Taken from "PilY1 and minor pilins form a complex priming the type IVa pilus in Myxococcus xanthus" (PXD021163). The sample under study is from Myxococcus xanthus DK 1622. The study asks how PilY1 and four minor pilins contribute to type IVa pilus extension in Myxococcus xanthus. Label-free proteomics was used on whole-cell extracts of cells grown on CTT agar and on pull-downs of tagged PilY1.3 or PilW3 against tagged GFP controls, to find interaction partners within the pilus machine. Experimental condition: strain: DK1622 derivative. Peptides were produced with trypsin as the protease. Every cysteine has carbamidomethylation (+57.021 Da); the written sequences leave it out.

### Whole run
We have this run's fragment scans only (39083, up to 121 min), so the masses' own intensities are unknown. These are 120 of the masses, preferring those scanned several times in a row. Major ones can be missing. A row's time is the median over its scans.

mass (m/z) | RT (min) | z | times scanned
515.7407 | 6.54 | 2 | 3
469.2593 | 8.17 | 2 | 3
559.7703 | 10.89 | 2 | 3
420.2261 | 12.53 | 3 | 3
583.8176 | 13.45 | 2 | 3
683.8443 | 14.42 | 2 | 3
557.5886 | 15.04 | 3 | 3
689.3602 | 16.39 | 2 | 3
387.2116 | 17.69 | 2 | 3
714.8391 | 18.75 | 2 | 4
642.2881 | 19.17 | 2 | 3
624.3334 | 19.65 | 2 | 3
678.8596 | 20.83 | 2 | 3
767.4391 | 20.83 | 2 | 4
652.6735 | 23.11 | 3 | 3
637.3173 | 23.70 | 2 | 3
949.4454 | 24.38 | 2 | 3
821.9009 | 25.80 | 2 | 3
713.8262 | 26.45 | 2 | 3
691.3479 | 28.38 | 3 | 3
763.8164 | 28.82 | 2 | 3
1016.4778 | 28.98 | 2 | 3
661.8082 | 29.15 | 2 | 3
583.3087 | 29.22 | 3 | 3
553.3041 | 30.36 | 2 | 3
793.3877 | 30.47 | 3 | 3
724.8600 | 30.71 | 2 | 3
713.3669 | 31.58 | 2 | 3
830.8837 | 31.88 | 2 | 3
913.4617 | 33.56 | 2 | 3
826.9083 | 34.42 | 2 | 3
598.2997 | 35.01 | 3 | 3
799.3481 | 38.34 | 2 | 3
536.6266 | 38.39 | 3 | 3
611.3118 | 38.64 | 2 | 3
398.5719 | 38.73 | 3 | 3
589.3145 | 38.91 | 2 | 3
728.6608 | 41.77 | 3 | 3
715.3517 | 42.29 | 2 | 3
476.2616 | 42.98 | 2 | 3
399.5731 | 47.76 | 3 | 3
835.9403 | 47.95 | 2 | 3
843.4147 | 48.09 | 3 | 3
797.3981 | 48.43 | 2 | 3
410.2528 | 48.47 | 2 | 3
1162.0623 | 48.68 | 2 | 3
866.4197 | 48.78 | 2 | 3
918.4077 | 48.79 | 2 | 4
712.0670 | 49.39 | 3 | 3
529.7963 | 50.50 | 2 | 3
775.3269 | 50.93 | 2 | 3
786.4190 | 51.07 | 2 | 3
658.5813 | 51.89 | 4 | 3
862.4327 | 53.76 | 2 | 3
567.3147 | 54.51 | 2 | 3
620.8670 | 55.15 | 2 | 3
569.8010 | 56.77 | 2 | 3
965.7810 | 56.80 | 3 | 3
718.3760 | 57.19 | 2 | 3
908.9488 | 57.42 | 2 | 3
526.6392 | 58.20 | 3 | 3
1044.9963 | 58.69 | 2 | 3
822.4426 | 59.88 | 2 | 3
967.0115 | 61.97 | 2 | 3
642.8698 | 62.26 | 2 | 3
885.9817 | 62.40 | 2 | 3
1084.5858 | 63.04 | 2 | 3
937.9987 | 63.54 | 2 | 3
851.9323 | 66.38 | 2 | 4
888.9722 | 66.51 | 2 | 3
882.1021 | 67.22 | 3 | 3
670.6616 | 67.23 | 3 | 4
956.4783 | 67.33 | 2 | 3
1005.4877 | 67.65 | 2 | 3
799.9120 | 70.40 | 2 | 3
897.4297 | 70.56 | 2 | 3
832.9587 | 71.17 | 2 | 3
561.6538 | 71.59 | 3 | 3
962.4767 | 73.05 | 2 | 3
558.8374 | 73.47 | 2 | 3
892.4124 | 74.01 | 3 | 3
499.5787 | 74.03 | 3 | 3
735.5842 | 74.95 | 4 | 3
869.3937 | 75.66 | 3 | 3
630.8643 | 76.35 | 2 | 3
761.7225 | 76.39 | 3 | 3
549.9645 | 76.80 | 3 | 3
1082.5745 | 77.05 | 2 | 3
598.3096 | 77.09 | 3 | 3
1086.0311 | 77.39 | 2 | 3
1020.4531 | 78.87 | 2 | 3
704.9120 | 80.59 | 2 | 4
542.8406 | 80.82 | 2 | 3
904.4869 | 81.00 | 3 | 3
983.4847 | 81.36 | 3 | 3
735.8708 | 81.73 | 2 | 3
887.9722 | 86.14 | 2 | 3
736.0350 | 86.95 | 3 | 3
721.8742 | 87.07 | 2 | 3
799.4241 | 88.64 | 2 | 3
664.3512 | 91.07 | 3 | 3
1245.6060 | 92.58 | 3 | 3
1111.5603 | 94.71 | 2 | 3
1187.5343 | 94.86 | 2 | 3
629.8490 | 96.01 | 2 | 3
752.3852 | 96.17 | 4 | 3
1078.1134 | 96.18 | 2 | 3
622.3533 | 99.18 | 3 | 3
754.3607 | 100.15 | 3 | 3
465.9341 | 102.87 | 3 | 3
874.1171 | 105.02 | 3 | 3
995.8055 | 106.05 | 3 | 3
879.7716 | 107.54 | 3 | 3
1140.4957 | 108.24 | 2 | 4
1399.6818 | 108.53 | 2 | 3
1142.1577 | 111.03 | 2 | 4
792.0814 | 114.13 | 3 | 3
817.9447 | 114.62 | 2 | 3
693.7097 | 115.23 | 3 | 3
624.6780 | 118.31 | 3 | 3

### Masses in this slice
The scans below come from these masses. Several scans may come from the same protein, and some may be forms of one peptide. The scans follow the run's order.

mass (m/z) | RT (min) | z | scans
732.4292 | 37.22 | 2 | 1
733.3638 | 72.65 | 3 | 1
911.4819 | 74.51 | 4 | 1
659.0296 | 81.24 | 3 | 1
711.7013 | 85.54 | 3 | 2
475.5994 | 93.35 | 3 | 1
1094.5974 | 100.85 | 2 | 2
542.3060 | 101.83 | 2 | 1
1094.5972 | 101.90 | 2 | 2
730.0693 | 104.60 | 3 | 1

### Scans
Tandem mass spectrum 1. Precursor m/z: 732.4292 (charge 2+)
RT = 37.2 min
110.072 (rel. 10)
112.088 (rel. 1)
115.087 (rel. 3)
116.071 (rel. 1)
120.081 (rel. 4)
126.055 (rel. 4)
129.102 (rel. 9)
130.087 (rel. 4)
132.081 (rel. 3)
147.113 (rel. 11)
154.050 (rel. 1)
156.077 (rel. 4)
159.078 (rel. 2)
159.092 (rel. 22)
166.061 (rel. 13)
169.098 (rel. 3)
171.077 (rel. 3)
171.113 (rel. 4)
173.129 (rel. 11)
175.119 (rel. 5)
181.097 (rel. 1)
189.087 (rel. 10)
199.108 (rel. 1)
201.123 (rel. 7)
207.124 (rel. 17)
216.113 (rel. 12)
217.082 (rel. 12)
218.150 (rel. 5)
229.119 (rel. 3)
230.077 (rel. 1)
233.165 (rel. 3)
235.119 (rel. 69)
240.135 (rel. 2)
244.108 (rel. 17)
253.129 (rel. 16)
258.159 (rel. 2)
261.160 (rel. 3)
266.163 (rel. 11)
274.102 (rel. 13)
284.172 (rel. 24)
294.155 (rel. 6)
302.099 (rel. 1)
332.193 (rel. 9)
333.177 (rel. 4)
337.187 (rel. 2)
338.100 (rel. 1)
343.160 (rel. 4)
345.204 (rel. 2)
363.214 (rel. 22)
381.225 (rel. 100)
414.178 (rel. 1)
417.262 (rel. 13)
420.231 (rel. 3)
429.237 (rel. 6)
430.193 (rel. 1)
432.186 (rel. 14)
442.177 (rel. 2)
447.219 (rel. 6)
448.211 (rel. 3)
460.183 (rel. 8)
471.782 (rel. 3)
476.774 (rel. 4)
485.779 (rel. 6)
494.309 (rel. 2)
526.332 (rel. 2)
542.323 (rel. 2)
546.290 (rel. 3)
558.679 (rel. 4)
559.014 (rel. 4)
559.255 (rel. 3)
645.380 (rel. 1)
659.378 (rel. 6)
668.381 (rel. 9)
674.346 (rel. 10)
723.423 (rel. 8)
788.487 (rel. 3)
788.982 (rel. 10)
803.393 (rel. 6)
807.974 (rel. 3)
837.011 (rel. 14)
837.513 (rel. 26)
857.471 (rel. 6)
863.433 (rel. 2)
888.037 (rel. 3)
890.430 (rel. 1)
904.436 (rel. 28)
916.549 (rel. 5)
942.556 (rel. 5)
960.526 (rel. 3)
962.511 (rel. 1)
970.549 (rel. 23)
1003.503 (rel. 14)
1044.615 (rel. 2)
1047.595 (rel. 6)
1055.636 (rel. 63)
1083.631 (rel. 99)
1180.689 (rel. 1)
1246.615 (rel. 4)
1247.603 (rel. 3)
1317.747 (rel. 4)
Peak labels: y1 +K = 147.113, y2 +H = 284.172, y3 +P = 381.225, y4 +I = 494.309, y10 = 1047.595, b2 +FL = 261.160, b3 +R = 417.262, b8 = 857.471, b8^2 = 429.237, b9 +L = 970.549, b9^2 = 485.779, b10 +I = 1083.631, b10^2 = 542.323, b11 +P = 1180.689, b12 +H = 1317.747, b12^2 = 659.378, y1-H2O = 129.102, y1-NH3 = 130.087, y2-H2O = 266.163, y3-H2O = 363.214, b8-H2O^2 = 420.231, b9-H2O^2 = 476.774, a2 = 233.165, a9 = 942.556, a10 = 1055.636, p-H2O^2 = 723.423, immonium H = 110.072, immonium R-NH3 = 112.088, immonium F = 120.081
Top hit: FLRPGQGTLIPHK
How sure: near certain
Source protein: Protein arginine N-methyltransferase domain-containing protein (MXAN_4412, Q1D440)
Probably co-isolated: SEGWVTEGAVDNAK [z=2] - b2 = 217.082, y2 = 218.150, b3 = 274.102, y3 = 332.193, y4 = 447.219, b4 = 460.183, y5 = 546.290, b5 = 559.255, y7 = 674.346, y8 = 803.393, y9 = 904.436, y10 = 1003.503, y12 = 1246.615

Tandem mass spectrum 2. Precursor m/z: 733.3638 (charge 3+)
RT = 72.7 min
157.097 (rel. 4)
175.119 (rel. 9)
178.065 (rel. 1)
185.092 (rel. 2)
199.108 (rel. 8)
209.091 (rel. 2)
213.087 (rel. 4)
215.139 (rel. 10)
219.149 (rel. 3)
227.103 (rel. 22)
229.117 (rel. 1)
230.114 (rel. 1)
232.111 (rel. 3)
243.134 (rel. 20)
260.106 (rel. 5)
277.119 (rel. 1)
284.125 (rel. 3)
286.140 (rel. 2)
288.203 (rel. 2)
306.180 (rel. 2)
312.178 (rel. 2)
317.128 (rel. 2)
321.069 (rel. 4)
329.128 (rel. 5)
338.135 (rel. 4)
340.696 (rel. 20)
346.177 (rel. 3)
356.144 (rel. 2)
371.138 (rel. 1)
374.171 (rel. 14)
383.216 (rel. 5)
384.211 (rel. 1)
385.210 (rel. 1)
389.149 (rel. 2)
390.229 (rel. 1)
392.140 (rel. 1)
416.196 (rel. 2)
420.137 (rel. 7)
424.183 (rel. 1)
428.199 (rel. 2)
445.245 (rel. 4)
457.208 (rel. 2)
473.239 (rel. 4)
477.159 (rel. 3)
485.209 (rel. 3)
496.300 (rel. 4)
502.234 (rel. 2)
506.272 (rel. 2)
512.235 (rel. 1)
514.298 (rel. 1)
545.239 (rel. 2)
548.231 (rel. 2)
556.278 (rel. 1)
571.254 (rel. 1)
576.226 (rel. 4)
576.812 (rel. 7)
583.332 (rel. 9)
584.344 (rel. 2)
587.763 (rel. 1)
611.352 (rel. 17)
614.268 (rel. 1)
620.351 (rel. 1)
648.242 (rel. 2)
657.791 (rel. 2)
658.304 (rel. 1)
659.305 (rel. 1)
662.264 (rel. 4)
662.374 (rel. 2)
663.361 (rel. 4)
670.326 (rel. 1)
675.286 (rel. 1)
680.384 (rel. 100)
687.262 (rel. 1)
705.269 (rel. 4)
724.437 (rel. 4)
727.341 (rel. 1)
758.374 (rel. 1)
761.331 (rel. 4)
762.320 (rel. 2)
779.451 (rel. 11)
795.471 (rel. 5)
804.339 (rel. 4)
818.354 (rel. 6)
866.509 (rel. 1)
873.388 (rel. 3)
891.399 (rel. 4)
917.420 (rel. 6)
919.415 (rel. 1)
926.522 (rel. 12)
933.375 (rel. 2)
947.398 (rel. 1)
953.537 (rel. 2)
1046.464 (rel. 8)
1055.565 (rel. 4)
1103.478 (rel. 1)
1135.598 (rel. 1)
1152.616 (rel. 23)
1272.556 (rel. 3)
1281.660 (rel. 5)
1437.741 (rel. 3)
Peak labels: y1 +R = 175.119, y2 +H = 312.178, y3 +A = 383.216, y4 +I = 496.300, y5 +S = 583.332, y6 +P = 680.384, y6^2 = 340.696, y7 +V = 779.451, y7^2 = 390.229, y8 +F = 926.522, y9 +E = 1055.565, y10 +P = 1152.616, y10^2 = 576.812, y11 +E = 1281.660, y13 +GV = 1437.741, b2 +IE = 243.134, b4 +VC = 502.234, b5 +C = 662.264, b6 +V = 761.331, b7 +G = 818.354, b8 +V = 917.420, b9 +E = 1046.464, b11 +PE = 1272.556, y6-H2O = 662.374, y6-NH3 = 663.361, y10-NH3 = 1135.598, a2 = 215.139, internal VG = 157.097, internal PS = 185.092, internal EP-CO = 199.108, internal EP-H2O = 209.091, internal EP = 227.103, internal EV = 229.117, internal VC-CO = 232.111, internal VC = 260.106, internal EF = 277.119, internal GVE = 286.140, internal CVG = 317.128, internal CC = 321.069, internal EPE-H2O = 338.135, internal EPE = 356.144, internal EVC-H2O = 371.138, internal PEF = 374.171, internal VGVE = 385.210, internal EVC = 389.149, internal CVGV = 416.196, internal VCC = 420.137, internal PEFV = 473.239, internal CCVG = 477.159, internal PSIAH = 506.272
Top hit: IEVCCVGVEPEFVPSIAHR
How sure: near certain
Source protein: Protein arginine N-methyltransferase domain-containing protein (MXAN_4412, Q1D440)
Probably co-isolated: FVHFDSSAPDAASAALPPELR [z=3] - y2 = 288.203, y4 = 514.298, y5 = 611.352, y6 = 724.437, y7 = 795.471, y8 = 866.509, b8 = 891.399, y9 = 953.537, b10 = 1103.478

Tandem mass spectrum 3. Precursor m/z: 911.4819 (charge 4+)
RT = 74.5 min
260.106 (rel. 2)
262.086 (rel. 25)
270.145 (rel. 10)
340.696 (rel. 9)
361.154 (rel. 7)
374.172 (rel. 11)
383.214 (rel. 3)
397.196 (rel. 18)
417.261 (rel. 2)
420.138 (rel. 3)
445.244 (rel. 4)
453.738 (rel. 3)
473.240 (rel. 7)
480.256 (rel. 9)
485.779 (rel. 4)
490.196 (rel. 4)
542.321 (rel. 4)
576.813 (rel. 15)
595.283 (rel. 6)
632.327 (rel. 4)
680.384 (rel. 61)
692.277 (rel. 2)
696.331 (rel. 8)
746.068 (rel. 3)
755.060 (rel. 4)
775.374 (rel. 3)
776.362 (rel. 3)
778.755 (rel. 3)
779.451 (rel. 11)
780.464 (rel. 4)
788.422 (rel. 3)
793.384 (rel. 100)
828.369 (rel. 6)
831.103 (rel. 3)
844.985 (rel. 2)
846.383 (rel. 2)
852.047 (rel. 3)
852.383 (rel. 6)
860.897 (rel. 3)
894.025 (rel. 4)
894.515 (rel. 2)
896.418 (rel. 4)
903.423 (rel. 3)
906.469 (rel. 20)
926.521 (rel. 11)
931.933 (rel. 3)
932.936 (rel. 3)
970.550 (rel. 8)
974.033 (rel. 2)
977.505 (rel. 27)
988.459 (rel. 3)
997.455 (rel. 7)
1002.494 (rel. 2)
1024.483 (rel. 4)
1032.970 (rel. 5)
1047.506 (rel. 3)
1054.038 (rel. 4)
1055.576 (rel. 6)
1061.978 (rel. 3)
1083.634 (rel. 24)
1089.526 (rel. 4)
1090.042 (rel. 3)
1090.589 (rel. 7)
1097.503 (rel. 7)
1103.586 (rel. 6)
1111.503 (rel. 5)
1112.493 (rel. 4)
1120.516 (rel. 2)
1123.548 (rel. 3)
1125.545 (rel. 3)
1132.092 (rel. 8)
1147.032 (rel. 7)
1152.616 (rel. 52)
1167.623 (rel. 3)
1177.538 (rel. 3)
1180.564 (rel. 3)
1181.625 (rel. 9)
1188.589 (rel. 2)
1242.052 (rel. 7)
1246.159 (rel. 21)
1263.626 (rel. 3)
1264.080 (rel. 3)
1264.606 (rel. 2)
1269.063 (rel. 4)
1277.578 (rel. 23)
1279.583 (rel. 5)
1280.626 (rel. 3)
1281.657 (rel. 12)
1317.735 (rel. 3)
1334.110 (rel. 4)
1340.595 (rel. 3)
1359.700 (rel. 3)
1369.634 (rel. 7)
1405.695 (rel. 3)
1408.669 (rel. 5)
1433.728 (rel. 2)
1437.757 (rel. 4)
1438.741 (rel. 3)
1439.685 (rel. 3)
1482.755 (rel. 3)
Relative to scan 2, the neutral mass is about 1444.83 Da heavier. Recurring here: that scan's y6^2, y7, y8, y9, y10, y10^2, y11 and y13.
Peak labels: y3 +AHR = 383.214, y6 +PSI = 680.384, y6^2 = 340.696, y7 +V = 779.451, y8 +F = 926.521, y9 +E = 1055.576, y10 +P = 1152.616, y10^2 = 576.813, y11 +E = 1281.657, y13 +GV = 1437.757, y22^2 = 1280.626, b3 +FLR = 417.261, b9 = 970.550, b9^2 = 485.779, b10 +I = 1083.634, b10^2 = 542.321, b12 +PH = 1317.735, b16^2 = 894.025, b17^2 +C = 974.033, b18^2 +C = 1054.038, b19^2 +V = 1103.586, b20^2 +G = 1132.092, b20^3 = 755.060, b21^2 +V = 1181.625, b22^2 +E = 1246.159, b22^3 = 831.103, b24^3 +PE = 906.469, y11-H2O = 1263.626, y11-H2O^2 = 632.327, internal VC = 260.106, internal PEF = 374.172, internal VCC = 420.138, internal PEFV = 473.240
Top hit: FLRPGQGTLIPHKIEVCCVGVEPEFVPSIAHR
How sure: near certain
Source protein: Protein arginine N-methyltransferase domain-containing protein (MXAN_4412, Q1D440)
Probably co-isolated: TCVEAMAATQGHTQSLHTNSLDEAIALPTDFSAR [z=4] - b2 = 262.086, b3 = 361.154, y4 = 480.256, b4 = 490.196, y5 = 595.283, b6 = 692.277, y6 = 696.331, y7 = 793.384, y9 = 977.505, y10 = 1090.589, y13 = 1405.695

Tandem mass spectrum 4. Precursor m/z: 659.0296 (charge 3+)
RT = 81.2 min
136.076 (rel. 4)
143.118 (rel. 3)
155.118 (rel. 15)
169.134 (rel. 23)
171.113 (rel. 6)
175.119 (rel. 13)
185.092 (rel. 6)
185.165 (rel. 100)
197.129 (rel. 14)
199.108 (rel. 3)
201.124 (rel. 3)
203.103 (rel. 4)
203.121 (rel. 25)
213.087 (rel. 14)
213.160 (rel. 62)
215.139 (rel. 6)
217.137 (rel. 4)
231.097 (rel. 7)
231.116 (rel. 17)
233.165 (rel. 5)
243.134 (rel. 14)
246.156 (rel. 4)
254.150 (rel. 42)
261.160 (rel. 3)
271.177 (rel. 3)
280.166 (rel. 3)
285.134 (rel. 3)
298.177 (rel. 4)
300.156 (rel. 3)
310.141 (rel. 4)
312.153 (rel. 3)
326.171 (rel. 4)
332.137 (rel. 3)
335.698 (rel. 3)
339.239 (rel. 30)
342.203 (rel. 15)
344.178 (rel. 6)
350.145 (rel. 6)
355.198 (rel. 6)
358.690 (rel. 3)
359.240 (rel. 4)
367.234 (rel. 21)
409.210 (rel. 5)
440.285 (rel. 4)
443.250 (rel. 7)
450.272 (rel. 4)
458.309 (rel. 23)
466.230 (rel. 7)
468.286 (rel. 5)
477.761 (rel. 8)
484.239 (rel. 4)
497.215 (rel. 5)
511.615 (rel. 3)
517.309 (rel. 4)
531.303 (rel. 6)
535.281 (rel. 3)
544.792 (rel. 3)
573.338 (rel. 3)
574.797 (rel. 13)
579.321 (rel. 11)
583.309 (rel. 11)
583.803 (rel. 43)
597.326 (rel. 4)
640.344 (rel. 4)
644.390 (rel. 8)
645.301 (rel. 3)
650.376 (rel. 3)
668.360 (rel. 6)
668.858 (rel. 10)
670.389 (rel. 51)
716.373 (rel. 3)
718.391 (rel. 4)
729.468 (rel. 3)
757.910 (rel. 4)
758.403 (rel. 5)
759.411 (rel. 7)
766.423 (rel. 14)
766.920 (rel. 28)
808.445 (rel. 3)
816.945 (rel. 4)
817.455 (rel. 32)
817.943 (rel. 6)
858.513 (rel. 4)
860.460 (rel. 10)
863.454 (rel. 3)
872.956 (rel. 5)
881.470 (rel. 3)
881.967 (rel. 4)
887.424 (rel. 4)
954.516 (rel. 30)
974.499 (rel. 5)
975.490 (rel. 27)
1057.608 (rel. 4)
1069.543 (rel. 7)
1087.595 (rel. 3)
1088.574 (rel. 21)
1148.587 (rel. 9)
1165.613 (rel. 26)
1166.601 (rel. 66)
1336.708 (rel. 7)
Peak labels: none
Top hit: no confident match

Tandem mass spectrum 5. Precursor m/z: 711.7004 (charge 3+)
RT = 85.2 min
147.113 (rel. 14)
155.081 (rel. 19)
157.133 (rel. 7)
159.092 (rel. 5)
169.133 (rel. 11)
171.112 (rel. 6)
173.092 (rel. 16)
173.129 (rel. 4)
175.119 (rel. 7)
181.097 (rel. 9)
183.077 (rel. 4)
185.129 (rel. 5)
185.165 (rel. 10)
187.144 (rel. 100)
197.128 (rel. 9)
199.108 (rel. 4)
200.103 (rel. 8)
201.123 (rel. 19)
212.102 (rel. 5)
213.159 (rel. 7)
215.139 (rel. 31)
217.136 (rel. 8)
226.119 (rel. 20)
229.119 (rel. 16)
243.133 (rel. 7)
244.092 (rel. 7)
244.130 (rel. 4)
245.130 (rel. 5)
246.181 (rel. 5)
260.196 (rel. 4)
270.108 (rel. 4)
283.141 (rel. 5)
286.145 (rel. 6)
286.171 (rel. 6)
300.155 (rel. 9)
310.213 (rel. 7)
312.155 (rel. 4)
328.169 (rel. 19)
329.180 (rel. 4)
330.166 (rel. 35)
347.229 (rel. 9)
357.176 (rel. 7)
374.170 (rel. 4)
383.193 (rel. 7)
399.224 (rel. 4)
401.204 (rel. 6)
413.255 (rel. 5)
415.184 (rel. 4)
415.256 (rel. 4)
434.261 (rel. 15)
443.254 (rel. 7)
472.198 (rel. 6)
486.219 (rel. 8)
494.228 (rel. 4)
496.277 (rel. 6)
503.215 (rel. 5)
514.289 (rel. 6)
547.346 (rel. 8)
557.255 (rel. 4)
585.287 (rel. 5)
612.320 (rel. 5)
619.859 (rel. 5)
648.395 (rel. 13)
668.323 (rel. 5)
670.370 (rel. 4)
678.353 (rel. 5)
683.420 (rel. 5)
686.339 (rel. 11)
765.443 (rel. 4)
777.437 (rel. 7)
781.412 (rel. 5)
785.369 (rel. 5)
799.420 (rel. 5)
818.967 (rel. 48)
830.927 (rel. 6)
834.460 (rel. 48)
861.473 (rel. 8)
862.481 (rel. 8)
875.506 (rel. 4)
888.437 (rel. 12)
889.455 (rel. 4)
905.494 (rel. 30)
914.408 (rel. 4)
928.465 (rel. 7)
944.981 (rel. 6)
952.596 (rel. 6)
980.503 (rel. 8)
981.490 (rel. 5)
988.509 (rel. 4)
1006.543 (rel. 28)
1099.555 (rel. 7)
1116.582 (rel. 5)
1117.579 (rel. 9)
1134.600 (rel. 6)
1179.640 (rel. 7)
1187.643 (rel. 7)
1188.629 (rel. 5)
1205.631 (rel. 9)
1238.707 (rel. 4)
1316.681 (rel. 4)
Peak labels: y1 +K = 147.113, y2 +L = 260.196, y3 +S = 347.229, y4 +S = 434.261, y5 +L = 547.346, y6 +T = 648.395, y7 +E = 777.437, y8 +G = 834.460, y9 +A = 905.494, y10 +T = 1006.543, y11 +Q = 1134.600, y12 +A = 1205.631, b2 +TI = 215.139, b3 +D = 330.166, b4 +L = 443.254, b5 +A = 514.289, b7 +GD = 686.339, b8 +L = 799.420, b9 +E = 928.465, y11-H2O = 1116.582, y11-NH3 = 1117.579, y13-H2O = 1316.681, b2-H2O = 197.128, b3-H2O = 312.155, b5-H2O = 496.277, b7-H2O = 668.323, b8-H2O = 781.412, b10-H2O = 981.490, a2 = 187.144, a4 = 415.256, internal TA-H2O = 155.081, internal LA-CO = 157.133, internal TA = 173.092, internal LS-CO = 173.129, internal LA = 185.129, internal AQ = 200.103, internal LS = 201.123, internal ID = 229.119, internal LE = 243.133, internal AGD = 244.092, internal DLA = 300.155, internal DLAG = 357.176, internal GETL = 401.204, internal GDLE = 415.184
Top hit: TIDLAGDLEAQTAGETLSSLK
How sure: near certain
Source protein: Protein arginine N-methyltransferase domain-containing protein (MXAN_4412, Q1D440)

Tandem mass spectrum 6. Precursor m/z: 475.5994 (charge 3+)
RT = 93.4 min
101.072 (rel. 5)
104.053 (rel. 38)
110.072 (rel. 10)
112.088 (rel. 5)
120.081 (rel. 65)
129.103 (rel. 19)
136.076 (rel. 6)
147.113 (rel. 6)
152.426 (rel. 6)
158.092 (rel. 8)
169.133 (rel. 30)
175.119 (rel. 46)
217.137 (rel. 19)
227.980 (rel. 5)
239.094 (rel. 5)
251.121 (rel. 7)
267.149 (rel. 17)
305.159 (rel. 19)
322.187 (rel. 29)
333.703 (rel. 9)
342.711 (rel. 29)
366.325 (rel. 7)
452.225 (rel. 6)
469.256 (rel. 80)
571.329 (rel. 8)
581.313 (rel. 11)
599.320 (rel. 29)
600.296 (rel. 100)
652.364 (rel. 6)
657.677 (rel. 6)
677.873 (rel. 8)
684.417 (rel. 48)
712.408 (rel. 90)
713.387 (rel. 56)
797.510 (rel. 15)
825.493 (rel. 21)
Peak labels: y1 +R = 175.119, y2 +F = 322.187, y3 +F = 469.256, y4 +M = 600.296, y5 +L = 713.387, b7 = 599.320, b8 +L = 712.408, b9 +L = 825.493, y2-NH3 = 305.159, y3-NH3 = 452.225, b7-H2O = 581.313, a2 = 101.072, a3 = 158.092, a7 = 571.329, a8 = 684.417, immonium M = 104.053, immonium R-NH3 = 112.088, immonium F = 120.081
Top hit: AGGRLGSLLMFFR
How sure: near certain
Source protein: Protein arginine N-methyltransferase domain-containing protein (MXAN_4412, Q1D440)

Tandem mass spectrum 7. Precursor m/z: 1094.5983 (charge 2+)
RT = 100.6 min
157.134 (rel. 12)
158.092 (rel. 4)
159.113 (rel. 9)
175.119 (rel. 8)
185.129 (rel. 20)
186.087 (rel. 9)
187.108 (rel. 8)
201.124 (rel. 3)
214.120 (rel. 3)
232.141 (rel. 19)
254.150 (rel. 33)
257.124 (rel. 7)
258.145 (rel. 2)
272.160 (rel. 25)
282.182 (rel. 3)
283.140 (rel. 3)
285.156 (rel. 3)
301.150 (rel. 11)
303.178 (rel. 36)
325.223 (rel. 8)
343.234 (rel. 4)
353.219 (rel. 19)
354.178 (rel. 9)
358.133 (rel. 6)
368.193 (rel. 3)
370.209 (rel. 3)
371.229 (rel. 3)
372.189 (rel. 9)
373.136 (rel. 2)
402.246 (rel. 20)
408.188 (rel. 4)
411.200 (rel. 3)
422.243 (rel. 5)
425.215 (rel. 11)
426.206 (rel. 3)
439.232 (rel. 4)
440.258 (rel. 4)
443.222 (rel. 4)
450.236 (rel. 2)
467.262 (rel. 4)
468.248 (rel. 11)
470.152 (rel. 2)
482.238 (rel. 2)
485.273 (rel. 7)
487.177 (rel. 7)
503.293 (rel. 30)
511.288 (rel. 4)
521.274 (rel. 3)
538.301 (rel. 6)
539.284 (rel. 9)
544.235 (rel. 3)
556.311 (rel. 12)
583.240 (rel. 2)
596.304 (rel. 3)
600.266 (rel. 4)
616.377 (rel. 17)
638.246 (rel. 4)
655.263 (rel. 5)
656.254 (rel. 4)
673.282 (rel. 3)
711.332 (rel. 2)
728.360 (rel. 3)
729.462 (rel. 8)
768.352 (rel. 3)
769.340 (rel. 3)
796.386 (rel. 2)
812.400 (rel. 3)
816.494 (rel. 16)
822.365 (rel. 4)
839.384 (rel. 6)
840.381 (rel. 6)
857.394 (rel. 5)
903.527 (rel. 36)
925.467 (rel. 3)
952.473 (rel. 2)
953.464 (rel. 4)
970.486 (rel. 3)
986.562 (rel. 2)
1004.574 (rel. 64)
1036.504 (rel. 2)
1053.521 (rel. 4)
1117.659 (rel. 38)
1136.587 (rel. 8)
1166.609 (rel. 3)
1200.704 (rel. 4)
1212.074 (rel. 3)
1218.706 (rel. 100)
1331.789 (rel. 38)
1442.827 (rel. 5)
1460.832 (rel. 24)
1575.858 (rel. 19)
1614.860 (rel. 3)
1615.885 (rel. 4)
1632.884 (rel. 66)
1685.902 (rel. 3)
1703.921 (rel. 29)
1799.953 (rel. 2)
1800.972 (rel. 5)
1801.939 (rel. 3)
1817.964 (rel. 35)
Peak labels: y1 +R = 175.119, y2 +G = 232.141, y3 +A = 303.178, y4 +V = 402.246, y5 +T = 503.293, y6 +L = 616.377, y7 +L = 729.462, y8 +S = 816.494, y9 +S = 903.527, y10 +T = 1004.574, y11 +L = 1117.659, y12 +T = 1218.706, y13 +I = 1331.789, y14 +E = 1460.832, y15 +D = 1575.858, y16 +G = 1632.884, y17 +A = 1703.921, y18 +N = 1817.964, b2 +AL = 185.129, b3 +S = 272.160, b4 +V = 371.229, b5 +N = 485.273, b6 +A = 556.311, b8 +GD = 728.360, b9 +E = 857.394, b10 +I = 970.486, b17 = 1685.902, y1-NH3 = 158.092, y10-H2O = 986.562, y12-H2O = 1200.704, y14-H2O = 1442.827, y16-H2O = 1614.860, y18-H2O = 1799.953, b3-H2O = 254.150, b4-H2O = 353.219, b5-H2O = 467.262, b5-NH3 = 468.248, b6-H2O = 538.301, b6-NH3 = 539.284, b7-NH3 = 596.304, b8-NH3 = 711.332, b9-H2O = 839.384, b9-NH3 = 840.381, b10-H2O = 952.473, b10-NH3 = 953.464, b11-H2O = 1053.521, b12-H2O = 1166.609, a2 = 157.134, a4 = 343.234, internal SV-CO = 159.113, internal NA = 186.087, internal SV = 187.108, internal LS = 201.124, internal VN = 214.120, internal SVN-H2O = 283.140, internal VNA = 285.156, internal SVN = 301.150, internal NAGD = 358.133, internal SVNA = 372.189, internal AGDE = 373.136
Top hit: ALSVNAGDEITLTSSLLTVAGR
How sure: near certain
Source protein: Protein arginine N-methyltransferase domain-containing protein (MXAN_4412, Q1D440)

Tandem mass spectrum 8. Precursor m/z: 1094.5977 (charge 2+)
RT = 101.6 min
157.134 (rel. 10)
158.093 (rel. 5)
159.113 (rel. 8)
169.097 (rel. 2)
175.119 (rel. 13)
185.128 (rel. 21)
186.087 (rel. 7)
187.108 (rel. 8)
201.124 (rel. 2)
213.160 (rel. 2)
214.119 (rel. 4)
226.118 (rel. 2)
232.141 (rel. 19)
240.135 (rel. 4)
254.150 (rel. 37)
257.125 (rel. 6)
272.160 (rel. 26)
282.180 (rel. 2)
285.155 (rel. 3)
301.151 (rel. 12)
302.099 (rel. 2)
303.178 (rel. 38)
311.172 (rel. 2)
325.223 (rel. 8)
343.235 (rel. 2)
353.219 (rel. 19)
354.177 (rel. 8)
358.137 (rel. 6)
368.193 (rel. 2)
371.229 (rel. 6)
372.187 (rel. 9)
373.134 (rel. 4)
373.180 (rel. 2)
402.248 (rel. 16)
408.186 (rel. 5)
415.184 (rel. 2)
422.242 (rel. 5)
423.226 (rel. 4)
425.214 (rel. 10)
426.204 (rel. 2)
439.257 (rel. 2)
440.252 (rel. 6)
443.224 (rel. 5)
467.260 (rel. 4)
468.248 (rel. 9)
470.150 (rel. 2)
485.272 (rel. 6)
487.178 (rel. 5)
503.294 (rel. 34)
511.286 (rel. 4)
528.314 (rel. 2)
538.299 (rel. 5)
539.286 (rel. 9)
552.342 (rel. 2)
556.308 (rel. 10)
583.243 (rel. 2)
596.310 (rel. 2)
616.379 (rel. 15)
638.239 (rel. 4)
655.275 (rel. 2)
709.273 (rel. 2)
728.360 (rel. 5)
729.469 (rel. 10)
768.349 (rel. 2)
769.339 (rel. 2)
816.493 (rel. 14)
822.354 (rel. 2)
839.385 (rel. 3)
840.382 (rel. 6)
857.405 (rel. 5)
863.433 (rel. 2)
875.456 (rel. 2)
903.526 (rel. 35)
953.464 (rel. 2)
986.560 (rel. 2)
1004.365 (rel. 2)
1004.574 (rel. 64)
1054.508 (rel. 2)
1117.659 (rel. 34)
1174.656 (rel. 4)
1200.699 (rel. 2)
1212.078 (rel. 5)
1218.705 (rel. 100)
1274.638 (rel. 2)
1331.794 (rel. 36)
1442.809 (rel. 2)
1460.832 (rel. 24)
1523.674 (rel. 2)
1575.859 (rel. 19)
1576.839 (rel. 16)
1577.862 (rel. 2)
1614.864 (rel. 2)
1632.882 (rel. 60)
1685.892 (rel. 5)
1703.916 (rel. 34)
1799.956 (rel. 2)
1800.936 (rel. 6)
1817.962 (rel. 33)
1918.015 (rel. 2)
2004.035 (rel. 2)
The same precursor as scan 7. Shared peaks include scan 7's y11, y12, y13, y14, y15, y16, y17 and y18.
Peak labels: y1 +R = 175.119, y2 +G = 232.141, y3 +A = 303.178, y4 +V = 402.248, y5 +T = 503.294, y6 +L = 616.379, y7 +L = 729.469, y8 +S = 816.493, y9 +S = 903.526, y10 +T = 1004.574, y11 +L = 1117.659, y12 +T = 1218.705, y13 +I = 1331.794, y14 +E = 1460.832, y15 +D = 1575.859, y16 +G = 1632.882, y17 +A = 1703.916, y18 +N = 1817.962, b2 +AL = 185.128, b3 +S = 272.160, b4 +V = 371.229, b5 +N = 485.272, b6 +A = 556.308, b8 +GD = 728.360, b9 +E = 857.405, b17 = 1685.892, y1-NH3 = 158.093, y10-H2O = 986.560, y12-H2O = 1200.699, y16-H2O = 1614.864, y18-H2O = 1799.956, y18-NH3 = 1800.936, b3-H2O = 254.150, b4-H2O = 353.219, b5-H2O = 467.260, b5-NH3 = 468.248, b6-H2O = 538.299, b6-NH3 = 539.286, b7-NH3 = 596.310, b9-H2O = 839.385, b9-NH3 = 840.382, b10-NH3 = 953.464, b11-NH3 = 1054.508, a2 = 157.134, a4 = 343.235, a6 = 528.314, internal SV-CO = 159.113, internal SV-H2O = 169.097, internal NA = 186.087, internal SV = 187.108, internal LS = 201.124, internal VN = 214.119, internal VNA = 285.155, internal SVN = 301.151, internal GDE = 302.099, internal NAGD = 358.137, internal SVNA = 372.187, internal AGDE = 373.134, internal GDEI = 415.184
Top hit: ALSVNAGDEITLTSSLLTVAGR
How sure: near certain
Source protein: Protein arginine N-methyltransferase domain-containing protein (MXAN_4412, Q1D440)

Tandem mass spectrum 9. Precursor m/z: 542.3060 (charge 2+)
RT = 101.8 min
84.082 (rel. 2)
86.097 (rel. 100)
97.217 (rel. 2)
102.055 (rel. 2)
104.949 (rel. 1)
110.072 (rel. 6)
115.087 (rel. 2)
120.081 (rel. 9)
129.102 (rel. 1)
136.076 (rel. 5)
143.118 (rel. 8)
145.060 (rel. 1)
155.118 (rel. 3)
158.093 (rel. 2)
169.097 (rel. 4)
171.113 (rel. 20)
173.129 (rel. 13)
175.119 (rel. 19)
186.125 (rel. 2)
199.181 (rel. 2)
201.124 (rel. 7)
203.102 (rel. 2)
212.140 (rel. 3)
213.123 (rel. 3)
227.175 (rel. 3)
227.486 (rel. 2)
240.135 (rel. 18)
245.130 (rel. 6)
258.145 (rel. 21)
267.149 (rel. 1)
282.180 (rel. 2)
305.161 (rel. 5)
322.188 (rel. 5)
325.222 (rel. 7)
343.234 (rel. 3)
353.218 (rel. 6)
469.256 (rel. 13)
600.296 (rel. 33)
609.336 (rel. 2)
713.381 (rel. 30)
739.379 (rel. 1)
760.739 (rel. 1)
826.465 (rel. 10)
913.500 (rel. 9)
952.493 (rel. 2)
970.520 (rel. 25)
Relative to scan 6, this peptide measures about 341.18 Da lighter. Recurring here: that scan's y1, y2, y3, y4 and y5. Shifted by that mass: that scan's b7 to 258.145 (b3 here).
Peak labels: y1 +R = 175.119, y2 +F = 322.188, y3 +F = 469.256, y4 +M = 600.296, y5 +L = 713.381, y6 +L = 826.465, y7 +S = 913.500, y8 +G = 970.520, b2 +LG = 171.113, b3 +S = 258.145, y1-NH3 = 158.093, y2-NH3 = 305.161, b3-H2O = 240.135, b4-H2O = 353.218, a2 = 143.118, internal GS = 145.060, internal SL-CO = 173.129, internal LL-CO = 199.181, internal SL = 201.124, internal LL = 227.175, internal LM = 245.130, immonium L/I = 86.097, immonium F = 120.081
Top hit: LGSLLMFFR
How sure: near certain
Source protein: Protein arginine N-methyltransferase domain-containing protein (MXAN_4412, Q1D440)

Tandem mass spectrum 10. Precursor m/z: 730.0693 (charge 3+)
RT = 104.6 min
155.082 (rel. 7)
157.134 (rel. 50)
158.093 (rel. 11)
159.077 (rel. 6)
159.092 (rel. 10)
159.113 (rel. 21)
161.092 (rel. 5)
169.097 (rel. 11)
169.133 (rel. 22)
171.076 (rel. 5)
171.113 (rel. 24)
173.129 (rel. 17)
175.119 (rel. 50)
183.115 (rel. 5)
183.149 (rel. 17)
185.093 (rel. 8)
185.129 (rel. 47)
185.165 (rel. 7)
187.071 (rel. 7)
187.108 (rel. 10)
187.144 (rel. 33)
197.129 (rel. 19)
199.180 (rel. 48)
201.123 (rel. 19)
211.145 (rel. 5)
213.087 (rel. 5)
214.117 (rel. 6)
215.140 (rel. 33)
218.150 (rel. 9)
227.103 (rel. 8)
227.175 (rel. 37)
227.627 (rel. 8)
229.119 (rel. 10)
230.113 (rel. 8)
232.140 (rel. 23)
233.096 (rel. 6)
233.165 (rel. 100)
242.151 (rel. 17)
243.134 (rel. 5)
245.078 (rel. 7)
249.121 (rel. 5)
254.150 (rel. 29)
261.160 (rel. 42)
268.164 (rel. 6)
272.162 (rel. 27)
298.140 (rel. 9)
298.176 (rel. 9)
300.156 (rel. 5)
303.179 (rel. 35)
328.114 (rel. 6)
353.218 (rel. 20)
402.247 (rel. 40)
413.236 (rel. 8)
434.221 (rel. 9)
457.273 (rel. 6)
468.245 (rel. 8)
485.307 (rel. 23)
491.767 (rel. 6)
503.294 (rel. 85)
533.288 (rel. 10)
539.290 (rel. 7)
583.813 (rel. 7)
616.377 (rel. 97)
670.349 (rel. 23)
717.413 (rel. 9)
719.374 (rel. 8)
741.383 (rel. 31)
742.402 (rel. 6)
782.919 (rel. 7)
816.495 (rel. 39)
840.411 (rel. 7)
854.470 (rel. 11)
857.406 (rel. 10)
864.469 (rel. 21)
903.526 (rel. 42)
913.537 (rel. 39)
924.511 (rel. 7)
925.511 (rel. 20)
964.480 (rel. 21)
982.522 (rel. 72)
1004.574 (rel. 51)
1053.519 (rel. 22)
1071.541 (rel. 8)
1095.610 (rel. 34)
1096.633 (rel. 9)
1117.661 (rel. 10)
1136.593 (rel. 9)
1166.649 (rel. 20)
Same neutral mass as scan 7, in a different charge state, but 4 min later. Recurring here: that scan's y3, y4, y5, y6, y8, y9, y10 and y11.
Peak labels: y1 +R = 175.119, y2 +G = 232.140, y3 +A = 303.179, y4 +V = 402.247, y5 +T = 503.294, y6 +L = 616.377, y8 +SL = 816.495, y9 +S = 903.526, y10 +T = 1004.574, y11 +L = 1117.661, b2 +AL = 185.129, b3 +S = 272.162, b9 = 857.406, b11 +IT = 1071.541, y1-NH3 = 158.093, b3-H2O = 254.150, b4-H2O = 353.218, b5-NH3 = 468.245, b11-H2O = 1053.519, a2 = 157.134
Top hit: ALSVNAGDEITLTSSLLTVAGR
How sure: near certain
Source protein: Protein arginine N-methyltransferase domain-containing protein (MXAN_4412, Q1D440)

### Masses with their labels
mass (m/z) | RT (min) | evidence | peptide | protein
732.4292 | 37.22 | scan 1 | FLRPGQGTLIPHK | Protein arginine N-methyltransferase domain-containing protein (Q1D440)
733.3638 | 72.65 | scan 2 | IEVCCVGVEPEFVPSIAHR | Protein arginine N-methyltransferase domain-containing protein (Q1D440)
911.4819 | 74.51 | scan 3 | FLRPGQGTLIPHKIEVCCVGVEPEFVPSIAHR | Protein arginine N-methyltransferase domain-containing protein (Q1D440)
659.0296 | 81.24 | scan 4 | unknown | -
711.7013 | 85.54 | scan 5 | TIDLAGDLEAQTAGETLSSLK | Protein arginine N-methyltransferase domain-containing protein (Q1D440)
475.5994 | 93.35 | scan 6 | AGGRLGSLLMFFR | Protein arginine N-methyltransferase domain-containing protein (Q1D440)
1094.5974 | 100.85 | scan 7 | ALSVNAGDEITLTSSLLTVAGR | Protein arginine N-methyltransferase domain-containing protein (Q1D440)
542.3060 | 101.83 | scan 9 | LGSLLMFFR | Protein arginine N-methyltransferase domain-containing protein (Q1D440)
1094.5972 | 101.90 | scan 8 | ALSVNAGDEITLTSSLLTVAGR | Protein arginine N-methyltransferase domain-containing protein (Q1D440)
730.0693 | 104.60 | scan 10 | ALSVNAGDEITLTSSLLTVAGR | Protein arginine N-methyltransferase domain-containing protein (Q1D440)

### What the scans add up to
- Scans 1, 2, 3, 5, 6, 7, 8, 9 and 10: 7 peptides of Protein arginine N-methyltransferase domain-containing protein (MXAN_4412, Q1D440). These scans cover residues 252-283, 343-363, 366-378 and 408-429 of its 437 residues.